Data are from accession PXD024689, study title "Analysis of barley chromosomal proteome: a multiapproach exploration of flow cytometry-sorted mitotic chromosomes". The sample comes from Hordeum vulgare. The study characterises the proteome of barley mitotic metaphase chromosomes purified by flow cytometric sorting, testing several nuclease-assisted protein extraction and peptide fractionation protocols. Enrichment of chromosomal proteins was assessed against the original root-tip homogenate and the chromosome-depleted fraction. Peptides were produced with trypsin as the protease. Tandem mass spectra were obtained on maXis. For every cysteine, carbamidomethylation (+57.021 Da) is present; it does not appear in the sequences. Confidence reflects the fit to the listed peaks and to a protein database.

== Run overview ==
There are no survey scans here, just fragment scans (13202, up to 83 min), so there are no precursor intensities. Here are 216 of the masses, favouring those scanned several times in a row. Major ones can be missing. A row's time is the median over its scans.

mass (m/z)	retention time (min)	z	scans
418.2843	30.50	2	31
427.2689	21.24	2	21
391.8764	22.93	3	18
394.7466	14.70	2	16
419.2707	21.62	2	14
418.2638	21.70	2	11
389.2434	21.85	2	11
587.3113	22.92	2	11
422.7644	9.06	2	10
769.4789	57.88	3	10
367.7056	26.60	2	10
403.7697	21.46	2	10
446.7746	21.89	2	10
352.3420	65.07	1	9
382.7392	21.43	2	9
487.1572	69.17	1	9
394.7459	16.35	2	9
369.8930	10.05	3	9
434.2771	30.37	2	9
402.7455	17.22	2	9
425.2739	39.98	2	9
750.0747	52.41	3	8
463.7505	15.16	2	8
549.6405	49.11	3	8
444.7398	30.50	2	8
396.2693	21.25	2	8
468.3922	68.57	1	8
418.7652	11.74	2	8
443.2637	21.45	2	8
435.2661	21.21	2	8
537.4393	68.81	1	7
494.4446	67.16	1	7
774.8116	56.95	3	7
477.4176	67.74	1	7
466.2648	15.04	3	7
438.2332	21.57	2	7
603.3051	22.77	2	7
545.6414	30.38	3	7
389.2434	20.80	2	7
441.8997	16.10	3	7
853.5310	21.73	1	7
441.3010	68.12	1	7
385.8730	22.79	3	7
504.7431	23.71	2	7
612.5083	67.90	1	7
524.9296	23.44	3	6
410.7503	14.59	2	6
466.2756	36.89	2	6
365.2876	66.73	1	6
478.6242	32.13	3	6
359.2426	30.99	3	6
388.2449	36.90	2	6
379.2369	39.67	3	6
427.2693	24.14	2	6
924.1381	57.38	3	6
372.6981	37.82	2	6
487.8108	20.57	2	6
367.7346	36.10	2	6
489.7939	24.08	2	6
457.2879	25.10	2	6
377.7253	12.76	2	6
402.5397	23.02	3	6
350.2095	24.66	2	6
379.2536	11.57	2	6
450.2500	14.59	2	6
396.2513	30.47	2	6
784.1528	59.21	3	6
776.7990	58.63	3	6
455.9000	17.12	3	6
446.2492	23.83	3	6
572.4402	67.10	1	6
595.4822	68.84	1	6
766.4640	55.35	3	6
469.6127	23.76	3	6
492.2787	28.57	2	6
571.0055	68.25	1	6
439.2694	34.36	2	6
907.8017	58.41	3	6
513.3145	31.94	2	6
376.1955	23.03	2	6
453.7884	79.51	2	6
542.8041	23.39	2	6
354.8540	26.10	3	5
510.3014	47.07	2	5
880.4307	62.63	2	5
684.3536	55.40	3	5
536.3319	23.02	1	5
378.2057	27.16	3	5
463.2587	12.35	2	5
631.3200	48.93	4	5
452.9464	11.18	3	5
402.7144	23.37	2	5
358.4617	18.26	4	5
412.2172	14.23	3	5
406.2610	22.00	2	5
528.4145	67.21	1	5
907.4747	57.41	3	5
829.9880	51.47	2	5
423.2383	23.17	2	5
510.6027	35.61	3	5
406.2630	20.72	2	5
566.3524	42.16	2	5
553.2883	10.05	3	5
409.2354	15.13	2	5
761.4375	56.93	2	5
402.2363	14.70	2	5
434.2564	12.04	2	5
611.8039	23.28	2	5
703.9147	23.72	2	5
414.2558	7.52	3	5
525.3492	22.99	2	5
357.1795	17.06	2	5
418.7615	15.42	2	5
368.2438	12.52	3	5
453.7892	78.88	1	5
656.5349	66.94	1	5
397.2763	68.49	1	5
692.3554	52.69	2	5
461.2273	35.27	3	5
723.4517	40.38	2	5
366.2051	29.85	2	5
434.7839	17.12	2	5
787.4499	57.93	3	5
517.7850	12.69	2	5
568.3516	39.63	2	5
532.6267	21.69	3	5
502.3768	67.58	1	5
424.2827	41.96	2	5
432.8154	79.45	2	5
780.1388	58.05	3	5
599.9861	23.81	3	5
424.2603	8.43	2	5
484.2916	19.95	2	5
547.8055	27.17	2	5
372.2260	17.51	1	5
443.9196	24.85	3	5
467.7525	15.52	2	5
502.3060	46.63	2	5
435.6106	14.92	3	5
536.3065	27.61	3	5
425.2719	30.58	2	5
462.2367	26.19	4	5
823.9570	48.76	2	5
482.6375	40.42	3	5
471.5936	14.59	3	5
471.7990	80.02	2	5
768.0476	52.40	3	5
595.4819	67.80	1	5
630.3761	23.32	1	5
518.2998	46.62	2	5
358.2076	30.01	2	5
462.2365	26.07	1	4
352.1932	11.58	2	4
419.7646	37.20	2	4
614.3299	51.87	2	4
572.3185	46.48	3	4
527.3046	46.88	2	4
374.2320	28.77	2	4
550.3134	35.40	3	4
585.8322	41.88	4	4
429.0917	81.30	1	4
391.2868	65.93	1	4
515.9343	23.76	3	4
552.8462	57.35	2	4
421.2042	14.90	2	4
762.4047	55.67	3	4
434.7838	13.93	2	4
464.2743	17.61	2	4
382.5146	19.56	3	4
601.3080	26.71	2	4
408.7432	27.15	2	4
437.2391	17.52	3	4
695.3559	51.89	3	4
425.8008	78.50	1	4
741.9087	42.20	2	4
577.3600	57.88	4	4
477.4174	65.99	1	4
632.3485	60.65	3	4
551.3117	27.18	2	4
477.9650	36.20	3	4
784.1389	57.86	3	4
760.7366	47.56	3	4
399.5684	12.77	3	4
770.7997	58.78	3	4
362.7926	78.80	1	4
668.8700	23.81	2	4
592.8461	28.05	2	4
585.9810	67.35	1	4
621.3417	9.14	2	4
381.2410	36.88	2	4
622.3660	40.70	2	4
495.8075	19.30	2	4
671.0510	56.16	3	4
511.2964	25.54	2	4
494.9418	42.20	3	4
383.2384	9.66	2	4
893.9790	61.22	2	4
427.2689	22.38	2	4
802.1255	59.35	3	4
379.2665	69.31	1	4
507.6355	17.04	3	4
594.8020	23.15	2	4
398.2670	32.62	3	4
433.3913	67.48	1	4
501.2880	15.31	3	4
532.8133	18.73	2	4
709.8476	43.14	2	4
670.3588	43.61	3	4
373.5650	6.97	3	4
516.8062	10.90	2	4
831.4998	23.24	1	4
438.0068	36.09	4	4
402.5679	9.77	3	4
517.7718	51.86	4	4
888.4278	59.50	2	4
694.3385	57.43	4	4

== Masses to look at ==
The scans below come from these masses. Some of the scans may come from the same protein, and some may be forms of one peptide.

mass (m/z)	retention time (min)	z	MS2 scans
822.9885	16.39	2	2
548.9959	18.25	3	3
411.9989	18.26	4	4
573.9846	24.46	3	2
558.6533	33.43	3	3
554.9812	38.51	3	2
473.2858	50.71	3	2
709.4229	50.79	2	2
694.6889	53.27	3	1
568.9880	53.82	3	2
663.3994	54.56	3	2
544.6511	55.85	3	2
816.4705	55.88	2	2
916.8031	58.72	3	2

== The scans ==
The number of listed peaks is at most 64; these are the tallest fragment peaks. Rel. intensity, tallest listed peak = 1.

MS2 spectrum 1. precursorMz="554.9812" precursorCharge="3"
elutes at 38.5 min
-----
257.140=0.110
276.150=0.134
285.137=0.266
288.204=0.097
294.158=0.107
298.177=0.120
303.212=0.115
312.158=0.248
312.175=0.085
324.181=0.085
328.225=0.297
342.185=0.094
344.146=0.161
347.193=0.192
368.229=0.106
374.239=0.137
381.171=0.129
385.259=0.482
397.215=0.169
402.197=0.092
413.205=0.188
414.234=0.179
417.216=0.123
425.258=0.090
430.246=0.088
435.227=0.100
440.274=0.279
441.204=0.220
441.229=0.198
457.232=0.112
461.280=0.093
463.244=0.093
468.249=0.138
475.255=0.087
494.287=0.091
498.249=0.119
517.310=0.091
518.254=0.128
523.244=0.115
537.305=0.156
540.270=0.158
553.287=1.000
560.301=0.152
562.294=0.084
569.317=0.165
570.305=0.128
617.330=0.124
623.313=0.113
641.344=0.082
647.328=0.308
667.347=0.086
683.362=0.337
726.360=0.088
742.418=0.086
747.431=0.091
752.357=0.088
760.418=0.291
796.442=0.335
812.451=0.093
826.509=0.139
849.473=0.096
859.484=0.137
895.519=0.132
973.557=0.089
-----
Fragment matches:
y2 +KR 303.212
y3 +H 440.274
y4 +E 569.317
y5 +N 683.362
y5²⁺ 342.185
y6 +L 796.442
y7 +V 895.519
y9²⁺ +DE 570.305
b3 +LLT 328.225
b8-H2O 849.473
Candidate: LLTPVDEVLNEHKR 99%

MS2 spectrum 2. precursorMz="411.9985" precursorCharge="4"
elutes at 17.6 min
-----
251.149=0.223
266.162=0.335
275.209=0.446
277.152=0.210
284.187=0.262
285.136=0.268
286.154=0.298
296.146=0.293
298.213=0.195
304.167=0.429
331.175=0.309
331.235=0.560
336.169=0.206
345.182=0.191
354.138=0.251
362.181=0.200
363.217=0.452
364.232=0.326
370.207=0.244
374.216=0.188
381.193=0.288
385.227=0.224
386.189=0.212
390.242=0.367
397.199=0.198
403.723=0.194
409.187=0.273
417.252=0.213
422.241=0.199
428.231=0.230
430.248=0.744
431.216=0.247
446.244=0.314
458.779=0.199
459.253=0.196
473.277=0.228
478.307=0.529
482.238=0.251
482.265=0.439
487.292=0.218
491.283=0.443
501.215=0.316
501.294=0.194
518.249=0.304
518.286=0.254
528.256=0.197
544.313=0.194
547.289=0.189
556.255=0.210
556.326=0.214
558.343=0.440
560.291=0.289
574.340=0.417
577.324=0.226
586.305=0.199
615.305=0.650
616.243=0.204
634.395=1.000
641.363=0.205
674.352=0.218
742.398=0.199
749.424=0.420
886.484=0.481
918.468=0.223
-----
Fragment matches:
y3 +IAK 331.235
y4 +F 478.307
y6 +GV 634.395
y7 +D 749.424
y8 +H 886.484
b3 +VVV 298.213
Candidate: VVVVPHKHDGVFIAK 90%

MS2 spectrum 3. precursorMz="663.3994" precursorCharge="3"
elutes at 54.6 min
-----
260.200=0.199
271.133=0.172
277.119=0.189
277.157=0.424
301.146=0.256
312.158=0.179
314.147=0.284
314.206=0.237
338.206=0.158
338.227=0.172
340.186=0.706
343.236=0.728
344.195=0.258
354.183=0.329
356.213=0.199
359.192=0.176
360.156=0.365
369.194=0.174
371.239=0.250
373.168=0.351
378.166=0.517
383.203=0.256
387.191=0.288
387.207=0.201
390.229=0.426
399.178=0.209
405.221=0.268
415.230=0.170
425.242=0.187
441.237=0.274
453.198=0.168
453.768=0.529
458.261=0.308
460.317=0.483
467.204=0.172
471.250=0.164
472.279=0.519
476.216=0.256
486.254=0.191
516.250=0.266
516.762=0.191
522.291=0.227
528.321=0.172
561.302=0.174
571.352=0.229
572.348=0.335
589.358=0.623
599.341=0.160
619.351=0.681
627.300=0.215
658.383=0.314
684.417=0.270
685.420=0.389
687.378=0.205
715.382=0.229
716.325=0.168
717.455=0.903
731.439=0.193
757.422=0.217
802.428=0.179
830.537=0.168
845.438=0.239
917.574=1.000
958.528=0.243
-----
Fragment matches:
y2 +IK 260.200
y4 +SL 460.317
y5 +E 589.358
y6 +K 717.455
y7 +I 830.537
y8 +S 917.574
y12²⁺ 685.420
b3 +LKT 343.236
b4 +E 472.279
b5 +F 619.351
b7 +PE 845.438
b8 +L 958.528
y5-H2O 571.352
b8-NH3²⁺ 471.250
int. PEL 340.186
int. KTE 359.192
int. TEF-H2O 360.156
int. TEF 378.166
int. SIKE 458.261
Candidate: LKTEFPELLSIKESLIK 99%

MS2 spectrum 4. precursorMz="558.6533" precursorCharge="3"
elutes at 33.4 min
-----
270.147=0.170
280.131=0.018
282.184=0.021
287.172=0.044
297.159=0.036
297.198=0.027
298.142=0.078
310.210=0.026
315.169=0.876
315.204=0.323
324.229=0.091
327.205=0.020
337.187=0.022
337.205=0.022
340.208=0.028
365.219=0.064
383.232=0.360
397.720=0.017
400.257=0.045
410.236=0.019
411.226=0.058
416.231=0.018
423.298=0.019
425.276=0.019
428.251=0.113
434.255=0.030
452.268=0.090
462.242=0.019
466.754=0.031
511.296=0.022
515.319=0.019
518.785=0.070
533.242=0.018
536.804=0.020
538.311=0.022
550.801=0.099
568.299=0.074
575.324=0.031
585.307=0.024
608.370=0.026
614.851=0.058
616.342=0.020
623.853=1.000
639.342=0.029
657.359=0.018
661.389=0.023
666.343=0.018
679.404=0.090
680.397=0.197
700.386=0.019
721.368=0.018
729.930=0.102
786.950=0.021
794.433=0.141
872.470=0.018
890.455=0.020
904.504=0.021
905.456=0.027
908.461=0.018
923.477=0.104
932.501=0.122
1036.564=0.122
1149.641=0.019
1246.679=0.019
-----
Fragment matches:
y3 +PAK 315.204
y4 +H 452.268
y5 +R 608.370
y6 +A 679.404
y6²⁺ 340.208
y7 +D 794.433
y7²⁺ 397.720
y8 +E 923.477
y8²⁺ 462.242
y9 +I 1036.564
y9²⁺ 518.785
y10 +I 1149.641
y10²⁺ 575.324
y11²⁺ +P 623.853
y12²⁺ +I 680.397
y13²⁺ +V 729.930
y14²⁺ +N 786.950
b3 +TNV 315.169
b4 +I 428.251
y4-H2O 434.255
y8-H2O 905.456
y11-H2O²⁺ 614.851
b3-H2O 297.159
b3-NH3 298.142
b4-H2O 410.236
b4-NH3 411.226
a3 287.172
a4 400.257
int. IPI 324.229
int. NVI 327.205
int. VIPI 423.298
int. PIIED 568.299
int. PIIEDA 639.342
Candidate: TNVIPIIEDARHPAK 99%

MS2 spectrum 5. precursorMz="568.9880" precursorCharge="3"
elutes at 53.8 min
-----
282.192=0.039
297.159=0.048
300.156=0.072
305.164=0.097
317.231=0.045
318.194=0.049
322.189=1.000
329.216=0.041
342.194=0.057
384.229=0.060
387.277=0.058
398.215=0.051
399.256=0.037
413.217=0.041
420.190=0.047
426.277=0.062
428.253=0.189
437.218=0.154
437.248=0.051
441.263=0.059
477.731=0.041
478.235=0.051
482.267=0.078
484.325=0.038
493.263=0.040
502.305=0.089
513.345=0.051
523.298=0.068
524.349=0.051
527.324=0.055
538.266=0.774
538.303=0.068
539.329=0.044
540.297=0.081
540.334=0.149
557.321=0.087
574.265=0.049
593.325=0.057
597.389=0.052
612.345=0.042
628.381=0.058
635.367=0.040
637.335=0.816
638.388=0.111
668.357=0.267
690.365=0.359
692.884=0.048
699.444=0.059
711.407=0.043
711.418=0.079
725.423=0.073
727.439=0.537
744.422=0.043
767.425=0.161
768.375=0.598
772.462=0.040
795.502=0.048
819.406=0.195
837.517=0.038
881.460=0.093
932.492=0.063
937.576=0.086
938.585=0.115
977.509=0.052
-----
Fragment matches:
y2 +FR 322.189
y3 +D 437.218
y4 +T 538.266
y5 +V 637.335
y6 +M 768.375
y7 +L 881.460
b7 727.439
b9 +PL 937.576
y2-NH3 305.164
y3-NH3 420.190
a7 699.444
int. EGL 300.156
int. LKEG 428.253
Candidate: VSLKEGLPLMVTDFR 99%

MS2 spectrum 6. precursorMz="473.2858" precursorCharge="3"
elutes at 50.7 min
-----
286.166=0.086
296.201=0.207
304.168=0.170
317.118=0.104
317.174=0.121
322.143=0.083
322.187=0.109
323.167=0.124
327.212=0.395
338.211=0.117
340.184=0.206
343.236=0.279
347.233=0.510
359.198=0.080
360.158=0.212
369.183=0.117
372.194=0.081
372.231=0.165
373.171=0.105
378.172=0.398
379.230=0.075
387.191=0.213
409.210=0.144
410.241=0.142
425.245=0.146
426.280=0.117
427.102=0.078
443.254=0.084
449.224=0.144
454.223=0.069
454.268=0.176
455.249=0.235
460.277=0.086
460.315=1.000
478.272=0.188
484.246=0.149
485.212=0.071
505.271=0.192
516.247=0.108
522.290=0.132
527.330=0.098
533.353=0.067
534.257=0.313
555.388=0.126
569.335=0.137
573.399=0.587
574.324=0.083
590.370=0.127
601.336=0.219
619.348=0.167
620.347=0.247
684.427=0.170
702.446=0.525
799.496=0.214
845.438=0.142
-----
Relative to scan 3, this peptide measures about 570.34 Da lighter. Recurring here: that scan's b3, b5 and b7. Shifted by that mass: that scan's y8 to 347.233 (y3 here).
Fragment matches:
y3 +SIK 347.233
y4 +L 460.315
y5 +L 573.399
y6 +E 702.446
y7 +P 799.496
b3 +LKT 343.236
b5 +EF 619.348
b7 +PE 845.438
y5-H2O 555.388
y6-H2O 684.427
b4-H2O 454.268
b4-NH3 455.249
b5-H2O 601.336
int. ELLS 443.254
Candidate: LKTEFPELLSIK 99%

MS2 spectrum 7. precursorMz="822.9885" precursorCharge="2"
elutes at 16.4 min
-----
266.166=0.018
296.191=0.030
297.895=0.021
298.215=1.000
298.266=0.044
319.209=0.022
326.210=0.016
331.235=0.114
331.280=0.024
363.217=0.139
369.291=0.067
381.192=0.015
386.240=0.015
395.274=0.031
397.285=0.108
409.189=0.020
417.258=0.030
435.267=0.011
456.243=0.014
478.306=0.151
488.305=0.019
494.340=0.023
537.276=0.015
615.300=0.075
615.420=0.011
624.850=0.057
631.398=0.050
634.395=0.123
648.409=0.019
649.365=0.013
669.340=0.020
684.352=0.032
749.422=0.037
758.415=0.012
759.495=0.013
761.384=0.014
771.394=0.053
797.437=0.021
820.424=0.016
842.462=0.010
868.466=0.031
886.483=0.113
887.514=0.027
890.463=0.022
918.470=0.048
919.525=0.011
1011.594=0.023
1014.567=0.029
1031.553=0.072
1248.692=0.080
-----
Same neutral mass as scan 2, in a different charge state. Shared peaks include scan 2's b3, y3, y4, y6, y7 and y8.
Fragment matches:
y3 +IAK 331.235
y4 +F 478.306
y6 +GV 634.395
y7 +D 749.422
y8 +H 886.483
y9 +K 1014.567
y11 +PH 1248.692
y11²⁺ 624.850
b3 +VVV 298.215
b4 +V 397.285
b5 +P 494.340
b6 +H 631.398
b7 +K 759.495
y8-H2O 868.466
b12-NH3²⁺ 649.365
a4 369.291
int. PHK 363.217
int. KHD 381.192
int. HDGV 409.189
int. PHKHD 615.300
Candidate: VVVVPHKHDGVFIAK 99%

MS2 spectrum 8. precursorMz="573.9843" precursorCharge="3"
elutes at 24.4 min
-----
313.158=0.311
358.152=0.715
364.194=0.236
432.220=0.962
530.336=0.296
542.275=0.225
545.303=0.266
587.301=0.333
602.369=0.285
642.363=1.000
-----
Fragment matches:
y4 432.220
y5 +L 545.303
y6 +P 642.363
b3 +SLY 364.194
Candidate: SLYKTDKLEPLGEAR 90%

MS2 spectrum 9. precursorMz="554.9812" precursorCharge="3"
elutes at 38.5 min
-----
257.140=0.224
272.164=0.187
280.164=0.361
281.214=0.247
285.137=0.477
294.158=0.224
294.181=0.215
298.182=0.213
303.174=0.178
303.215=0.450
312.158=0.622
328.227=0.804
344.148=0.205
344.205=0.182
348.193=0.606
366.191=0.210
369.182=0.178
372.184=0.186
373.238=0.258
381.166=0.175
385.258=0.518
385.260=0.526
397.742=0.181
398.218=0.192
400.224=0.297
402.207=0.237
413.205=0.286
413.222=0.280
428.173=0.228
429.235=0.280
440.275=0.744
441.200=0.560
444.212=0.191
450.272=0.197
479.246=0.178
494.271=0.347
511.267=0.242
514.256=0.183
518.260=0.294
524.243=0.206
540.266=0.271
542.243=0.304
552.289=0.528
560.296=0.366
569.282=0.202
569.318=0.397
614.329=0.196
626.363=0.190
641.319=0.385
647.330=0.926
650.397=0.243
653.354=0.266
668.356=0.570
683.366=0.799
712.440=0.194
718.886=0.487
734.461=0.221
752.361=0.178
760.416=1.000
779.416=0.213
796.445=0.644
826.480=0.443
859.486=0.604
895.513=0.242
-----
The same precursor as scan 1 and at about the same time. The peaks in common include that scan's b3, y2, y3, y4, y5, y6 and y7.
Fragment matches:
y2 +KR 303.215
y3 +H 440.275
y4 +E 569.318
y5 +N 683.366
y6 +L 796.445
y7 +V 895.513
y11²⁺ 668.356
y12²⁺ +T 718.886
b3 +LLT 328.227
y4-NH3 552.289
y6-NH3 779.416
int. PVD 312.158
int. VDE 344.148
int. TPVD 413.205
int. PVDE 441.200
int. PVDEV 540.266
int. PVDEVL 653.354
Candidate: LLTPVDEVLNEHKR 99%

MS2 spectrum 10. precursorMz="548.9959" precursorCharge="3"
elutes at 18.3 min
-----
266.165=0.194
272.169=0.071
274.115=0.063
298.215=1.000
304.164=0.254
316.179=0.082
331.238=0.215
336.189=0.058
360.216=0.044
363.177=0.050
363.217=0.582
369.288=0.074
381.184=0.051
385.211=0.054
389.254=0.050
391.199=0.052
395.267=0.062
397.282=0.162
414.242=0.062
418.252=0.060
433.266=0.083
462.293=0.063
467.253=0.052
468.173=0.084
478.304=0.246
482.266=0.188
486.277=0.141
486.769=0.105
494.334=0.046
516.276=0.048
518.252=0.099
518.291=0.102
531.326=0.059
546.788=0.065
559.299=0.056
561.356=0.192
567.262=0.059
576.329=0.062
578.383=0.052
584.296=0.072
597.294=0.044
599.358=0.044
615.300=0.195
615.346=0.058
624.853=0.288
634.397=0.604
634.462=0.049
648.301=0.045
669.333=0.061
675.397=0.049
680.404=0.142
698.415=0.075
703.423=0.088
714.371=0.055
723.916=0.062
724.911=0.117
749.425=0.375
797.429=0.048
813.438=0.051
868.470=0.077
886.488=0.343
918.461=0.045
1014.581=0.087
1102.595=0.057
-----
The same neutral mass as scan 2, at another charge. Shared peaks include that scan's b3, y3, y4, y6, y7 and y8.
Fragment matches:
y3 +IAK 331.238
y4 +F 478.304
y6 +GV 634.397
y7 +D 749.425
y8 +H 886.488
y9 +K 1014.581
y10²⁺ +H 576.329
y11²⁺ +P 624.853
y13²⁺ +VV 723.916
b3 +VVV 298.215
b4 +V 397.282
b5 +P 494.334
y8-H2O 868.470
a4 369.288
int. HK 266.165
int. PHK 363.217
int. VVVP 395.267
int. HKHD 518.252
Candidate: VVVVPHKHDGVFIAK 99%

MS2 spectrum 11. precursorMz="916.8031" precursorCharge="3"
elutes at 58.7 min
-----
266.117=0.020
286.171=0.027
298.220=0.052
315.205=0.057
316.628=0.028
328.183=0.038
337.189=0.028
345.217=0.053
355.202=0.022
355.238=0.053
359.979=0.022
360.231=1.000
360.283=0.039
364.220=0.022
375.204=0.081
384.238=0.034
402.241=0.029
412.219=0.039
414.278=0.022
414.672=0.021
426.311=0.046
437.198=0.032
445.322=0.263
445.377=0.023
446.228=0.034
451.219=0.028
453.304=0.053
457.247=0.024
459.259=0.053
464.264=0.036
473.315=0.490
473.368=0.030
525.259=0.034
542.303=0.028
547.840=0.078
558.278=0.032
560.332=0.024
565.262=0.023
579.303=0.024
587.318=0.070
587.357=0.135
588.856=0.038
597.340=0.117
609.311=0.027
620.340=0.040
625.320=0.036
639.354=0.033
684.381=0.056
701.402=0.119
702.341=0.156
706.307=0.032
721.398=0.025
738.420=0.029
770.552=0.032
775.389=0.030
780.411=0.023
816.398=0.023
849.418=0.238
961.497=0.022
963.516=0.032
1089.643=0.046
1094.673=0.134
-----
Fragment matches: none
Candidate: unidentified

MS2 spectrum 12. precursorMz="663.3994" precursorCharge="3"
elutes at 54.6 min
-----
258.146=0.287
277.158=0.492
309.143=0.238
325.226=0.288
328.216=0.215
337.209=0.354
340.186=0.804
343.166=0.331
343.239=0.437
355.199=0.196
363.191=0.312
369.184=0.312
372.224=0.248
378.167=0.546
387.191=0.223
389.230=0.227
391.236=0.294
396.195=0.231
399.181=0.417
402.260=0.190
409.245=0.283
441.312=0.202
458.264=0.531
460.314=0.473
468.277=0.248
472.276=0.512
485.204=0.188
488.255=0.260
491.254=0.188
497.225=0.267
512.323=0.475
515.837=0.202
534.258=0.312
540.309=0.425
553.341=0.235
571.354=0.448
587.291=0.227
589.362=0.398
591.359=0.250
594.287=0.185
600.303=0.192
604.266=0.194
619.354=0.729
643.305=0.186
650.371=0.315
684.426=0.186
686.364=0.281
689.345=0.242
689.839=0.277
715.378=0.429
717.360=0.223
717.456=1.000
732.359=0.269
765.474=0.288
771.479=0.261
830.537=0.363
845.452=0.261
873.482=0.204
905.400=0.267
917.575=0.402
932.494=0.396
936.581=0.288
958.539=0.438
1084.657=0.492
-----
Same precursor as scan 3 and at about the same time. Recurring here: that scan's b5, b7, b8, y4, y5, y6, y7 and y8.
Fragment matches:
y4 460.314
y5 +E 589.362
y6 +K 717.456
y7 +I 830.537
y8 +S 917.575
y9²⁺ +L 515.837
b3 +LKT 343.239
b4 +E 472.276
b5 +F 619.354
b7 +PE 845.452
b8 +L 958.539
y5-H2O 571.354
b3-H2O 325.226
a5 591.359
int. TEF 378.167
int. SIKE 458.264
int. PELLS 540.309
Candidate: LKTEFPELLSIKESLIK 99%

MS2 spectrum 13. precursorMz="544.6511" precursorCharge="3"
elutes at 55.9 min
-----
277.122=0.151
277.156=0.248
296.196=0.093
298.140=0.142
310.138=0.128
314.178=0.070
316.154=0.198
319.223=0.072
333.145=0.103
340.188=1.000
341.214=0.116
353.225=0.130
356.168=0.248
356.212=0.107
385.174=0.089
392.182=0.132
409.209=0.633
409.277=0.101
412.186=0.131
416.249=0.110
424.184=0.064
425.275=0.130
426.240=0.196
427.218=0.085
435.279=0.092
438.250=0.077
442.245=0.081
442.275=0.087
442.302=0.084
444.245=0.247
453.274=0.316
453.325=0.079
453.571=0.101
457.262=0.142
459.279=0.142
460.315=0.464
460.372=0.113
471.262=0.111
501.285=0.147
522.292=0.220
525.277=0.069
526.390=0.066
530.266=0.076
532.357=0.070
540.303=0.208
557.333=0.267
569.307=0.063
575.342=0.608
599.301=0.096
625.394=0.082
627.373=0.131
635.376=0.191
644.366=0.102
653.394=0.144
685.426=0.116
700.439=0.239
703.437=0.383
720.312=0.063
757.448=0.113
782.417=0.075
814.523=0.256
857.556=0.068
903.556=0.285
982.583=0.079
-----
Fragment matches:
y4 460.315
y5 +D 575.342
y6 +K 703.437
y8 +SI 903.556
b2 +EF 277.122
y4-H2O 442.302
y5-H2O 557.333
y6-H2O 685.426
int. DSL-H2O 298.140
int. DSL 316.154
int. PEL 340.188
int. SIKD 444.245
int. PELL 453.274
int. PELLS 540.303
int. PELLSI 653.394
Candidate: EFPELLSIKDSLIK 90%

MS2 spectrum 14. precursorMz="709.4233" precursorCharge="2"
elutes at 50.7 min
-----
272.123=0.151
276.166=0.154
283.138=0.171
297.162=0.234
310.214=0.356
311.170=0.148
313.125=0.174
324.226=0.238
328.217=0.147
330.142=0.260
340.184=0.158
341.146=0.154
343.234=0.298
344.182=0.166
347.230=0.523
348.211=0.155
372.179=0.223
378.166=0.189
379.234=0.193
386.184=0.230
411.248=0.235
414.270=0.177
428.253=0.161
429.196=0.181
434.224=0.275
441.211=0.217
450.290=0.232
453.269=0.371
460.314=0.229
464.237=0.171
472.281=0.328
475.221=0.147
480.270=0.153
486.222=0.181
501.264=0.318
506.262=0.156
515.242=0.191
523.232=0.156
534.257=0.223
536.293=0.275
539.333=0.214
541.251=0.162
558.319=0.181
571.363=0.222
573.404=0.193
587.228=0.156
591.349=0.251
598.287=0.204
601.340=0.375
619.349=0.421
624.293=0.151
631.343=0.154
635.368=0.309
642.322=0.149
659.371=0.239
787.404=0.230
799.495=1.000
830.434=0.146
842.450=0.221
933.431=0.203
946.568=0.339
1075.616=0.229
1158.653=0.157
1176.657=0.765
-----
Same neutral mass as scan 6, in a different charge state and at about the same time. Recurring here: scan 6's b3, b5, y3, y4, y5 and y7.
Fragment matches:
y3 +SIK 347.230
y4 +L 460.314
y5 +L 573.404
y7 +PE 799.495
y8 +F 946.568
y9 +E 1075.616
y10 +T 1176.657
b3 +LKT 343.234
b4 +E 472.281
b5 +F 619.349
b10 1158.653
b5-H2O 601.340
int. TEF 378.166
int. TEFP 475.221
int. KTEF 506.262
Candidate: LKTEFPELLSIK 99%

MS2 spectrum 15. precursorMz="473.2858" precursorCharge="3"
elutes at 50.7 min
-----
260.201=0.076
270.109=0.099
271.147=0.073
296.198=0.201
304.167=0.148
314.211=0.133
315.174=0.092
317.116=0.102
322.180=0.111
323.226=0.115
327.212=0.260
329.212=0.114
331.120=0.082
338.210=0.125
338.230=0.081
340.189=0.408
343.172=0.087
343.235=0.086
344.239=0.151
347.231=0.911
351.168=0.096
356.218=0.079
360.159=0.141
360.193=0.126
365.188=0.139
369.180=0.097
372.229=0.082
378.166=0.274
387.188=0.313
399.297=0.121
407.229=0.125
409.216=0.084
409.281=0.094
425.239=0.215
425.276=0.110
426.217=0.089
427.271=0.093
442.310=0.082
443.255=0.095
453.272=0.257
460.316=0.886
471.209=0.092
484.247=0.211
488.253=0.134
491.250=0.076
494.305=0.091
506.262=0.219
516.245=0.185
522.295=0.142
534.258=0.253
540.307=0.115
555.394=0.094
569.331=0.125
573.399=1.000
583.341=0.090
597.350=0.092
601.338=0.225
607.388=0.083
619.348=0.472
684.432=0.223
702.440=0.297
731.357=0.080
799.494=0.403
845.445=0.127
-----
Same precursor as scan 6 and at about the same time. The peaks in common include that scan's b3, b5, b7, y3, y4, y5, y6 and y7.
Fragment matches:
y2 +IK 260.201
y3 +S 347.231
y4 +L 460.316
y5 +L 573.399
y6 +E 702.440
y7 +P 799.494
b3 +LKT 343.235
b5 +EF 619.348
b7 +PE 845.445
y5-H2O 555.394
y6-H2O 684.432
b5-H2O 601.338
int. LLS-H2O 296.198
int. LLS 314.211
int. PEL-H2O 322.180
int. ELL-H2O 338.210
int. PEL 340.189
int. ELL 356.218
int. TEF-H2O 360.159
int. TEF 378.166
int. ELLS 443.255
int. PELL 453.272
int. KTEF 506.262
int. PELLS 540.307
Candidate: LKTEFPELLSIK 99%

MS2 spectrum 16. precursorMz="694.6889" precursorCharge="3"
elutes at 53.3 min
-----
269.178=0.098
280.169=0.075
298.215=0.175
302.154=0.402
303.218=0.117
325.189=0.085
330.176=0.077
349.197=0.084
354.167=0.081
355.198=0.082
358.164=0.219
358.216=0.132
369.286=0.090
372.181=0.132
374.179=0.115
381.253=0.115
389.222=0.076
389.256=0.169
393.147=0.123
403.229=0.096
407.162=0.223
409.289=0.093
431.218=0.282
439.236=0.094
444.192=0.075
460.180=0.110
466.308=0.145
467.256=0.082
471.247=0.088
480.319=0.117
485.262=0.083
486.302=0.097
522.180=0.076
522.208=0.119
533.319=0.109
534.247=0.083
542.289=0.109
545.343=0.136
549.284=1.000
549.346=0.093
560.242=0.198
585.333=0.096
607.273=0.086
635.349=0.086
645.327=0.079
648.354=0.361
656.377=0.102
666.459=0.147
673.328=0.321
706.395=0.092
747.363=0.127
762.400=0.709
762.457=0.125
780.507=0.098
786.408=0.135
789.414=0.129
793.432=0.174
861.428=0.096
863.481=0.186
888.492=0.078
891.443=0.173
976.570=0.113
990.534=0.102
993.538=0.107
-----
Fragment matches:
y3 +TLR 389.256
y4 +C 549.284
y5 +V 648.354
y6 +N 762.400
y7 +E 891.443
b3 +AMV 302.154
b5 +EE 560.242
b6 +L 673.328
b7 +L 786.408
int. EEL-H2O 354.167
int. VEE 358.164
int. EEL 372.181
int. NYE 407.162
int. VEEL 471.247
int. EELL 485.262
Candidate: AMVEELLKNYENVCTLR 99%

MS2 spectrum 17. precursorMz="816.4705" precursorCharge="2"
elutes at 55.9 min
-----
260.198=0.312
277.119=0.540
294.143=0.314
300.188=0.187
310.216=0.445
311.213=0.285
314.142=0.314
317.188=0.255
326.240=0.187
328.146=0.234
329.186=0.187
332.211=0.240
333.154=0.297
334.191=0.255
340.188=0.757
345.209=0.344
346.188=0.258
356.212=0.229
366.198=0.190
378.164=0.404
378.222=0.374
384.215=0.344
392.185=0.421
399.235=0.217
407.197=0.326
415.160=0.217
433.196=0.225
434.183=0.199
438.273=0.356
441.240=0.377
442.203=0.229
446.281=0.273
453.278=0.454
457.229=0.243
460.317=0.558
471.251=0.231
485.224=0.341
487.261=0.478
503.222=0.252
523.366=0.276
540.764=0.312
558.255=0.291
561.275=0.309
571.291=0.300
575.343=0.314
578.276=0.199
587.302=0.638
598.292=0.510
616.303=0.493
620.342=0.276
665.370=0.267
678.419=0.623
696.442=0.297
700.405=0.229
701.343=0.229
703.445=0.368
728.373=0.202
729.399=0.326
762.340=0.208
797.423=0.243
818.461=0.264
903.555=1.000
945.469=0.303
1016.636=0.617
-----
The same neutral mass as scan 13, in a different charge state and at about the same time. Recurring here: that scan's b2, y4, y5, y6 and y8.
Fragment matches:
y2 +IK 260.198
y4 +SL 460.317
y5 +D 575.343
y6 +K 703.445
y8 +SI 903.555
y9 +L 1016.636
y12²⁺ +PEL 678.419
b2 +EF 277.119
b4 +PE 503.222
b5 +L 616.303
b6 +L 729.399
b5-H2O 598.292
int. PEL 340.188
int. FPEL 487.261
Candidate: EFPELLSIKDSLIK 99%

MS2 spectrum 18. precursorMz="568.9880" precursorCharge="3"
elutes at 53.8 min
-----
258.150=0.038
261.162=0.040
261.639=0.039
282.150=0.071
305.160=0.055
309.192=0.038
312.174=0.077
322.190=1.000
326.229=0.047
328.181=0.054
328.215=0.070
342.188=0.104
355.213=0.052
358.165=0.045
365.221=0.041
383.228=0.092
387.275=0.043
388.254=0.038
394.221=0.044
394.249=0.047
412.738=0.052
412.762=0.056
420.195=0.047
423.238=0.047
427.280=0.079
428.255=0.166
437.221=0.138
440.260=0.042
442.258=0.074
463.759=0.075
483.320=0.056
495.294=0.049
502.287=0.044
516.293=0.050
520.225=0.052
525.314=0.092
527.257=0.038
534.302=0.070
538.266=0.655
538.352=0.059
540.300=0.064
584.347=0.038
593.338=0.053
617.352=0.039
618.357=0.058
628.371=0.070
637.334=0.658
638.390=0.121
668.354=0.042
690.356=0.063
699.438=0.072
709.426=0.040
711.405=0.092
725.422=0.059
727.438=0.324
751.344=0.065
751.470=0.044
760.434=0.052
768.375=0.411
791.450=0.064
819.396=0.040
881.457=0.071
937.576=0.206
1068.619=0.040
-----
Same precursor as scan 5 and at about the same time. The peaks in common include that scan's b7, b9, y2, y3, y4, y5, y6 and y7.
Fragment matches:
y2 +FR 322.190
y3 +D 437.221
y4 +T 538.266
y5 +V 637.334
y6 +M 768.375
y7 +L 881.457
b7 727.438
b9 +PL 937.576
b10 +M 1068.619
b11²⁺ +V 584.347
y2-NH3 305.160
y6-NH3 751.344
b7-H2O 709.426
int. PLM 342.188
int. LKEG 428.255
Candidate: VSLKEGLPLMVTDFR 99%

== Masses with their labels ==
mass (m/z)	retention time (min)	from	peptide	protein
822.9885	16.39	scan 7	VVVVPHKHDGVFIAK	Fibrillarin (A0A8I6YGY2)
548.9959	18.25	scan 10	VVVVPHKHDGVFIAK	Fibrillarin (A0A8I6YGY2)
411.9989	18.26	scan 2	VVVVPHKHDGVFIAK	Fibrillarin (A0A8I6YGY2)
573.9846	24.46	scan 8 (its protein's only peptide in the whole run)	SLYKTDKLEPLGEAR	Predicted protein (F2CTK4) (rests on one peptide)
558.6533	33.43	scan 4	TNVIPIIEDARHPAK	Fibrillarin (A0A8I6YGY2)
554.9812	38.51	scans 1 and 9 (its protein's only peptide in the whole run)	LLTPVDEVLNEHKR	Branchpoint-bridging protein (A0A8I6WLD0) (rests on one peptide)
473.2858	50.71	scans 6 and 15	LKTEFPELLSIK	Predicted protein (F2DJQ0)
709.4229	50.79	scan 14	LKTEFPELLSIK	Predicted protein (F2DJQ0)
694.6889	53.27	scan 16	AMVEELLKNYENVCTLR	Predicted protein (F2DJQ0)
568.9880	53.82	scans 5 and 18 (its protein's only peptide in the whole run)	VSLKEGLPLMVTDFR	UDP-glucuronate decarboxylase (A0A8I6XQW2) (rests on one peptide)
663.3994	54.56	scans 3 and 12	LKTEFPELLSIKESLIK	Predicted protein (F2DJQ0)
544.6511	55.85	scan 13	EFPELLSIKDSLIK	a variant or close relative of Predicted protein (F2DJQ0)
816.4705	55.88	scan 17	EFPELLSIKDSLIK	a variant or close relative of Predicted protein (F2DJQ0)
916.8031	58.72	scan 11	not assigned	-

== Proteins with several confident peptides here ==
- Scans 2, 4, 7 and 10: 2 peptides of Fibrillarin (LOC123404338, A0A8I6YGY2). These scans cover residues 72-86 and 195-209 of its 307 residues.
- Scans 3, 6, 12, 13, 14, 15, 16 and 17: 4 peptides of Predicted protein (F2DJQ0) or of its close relatives.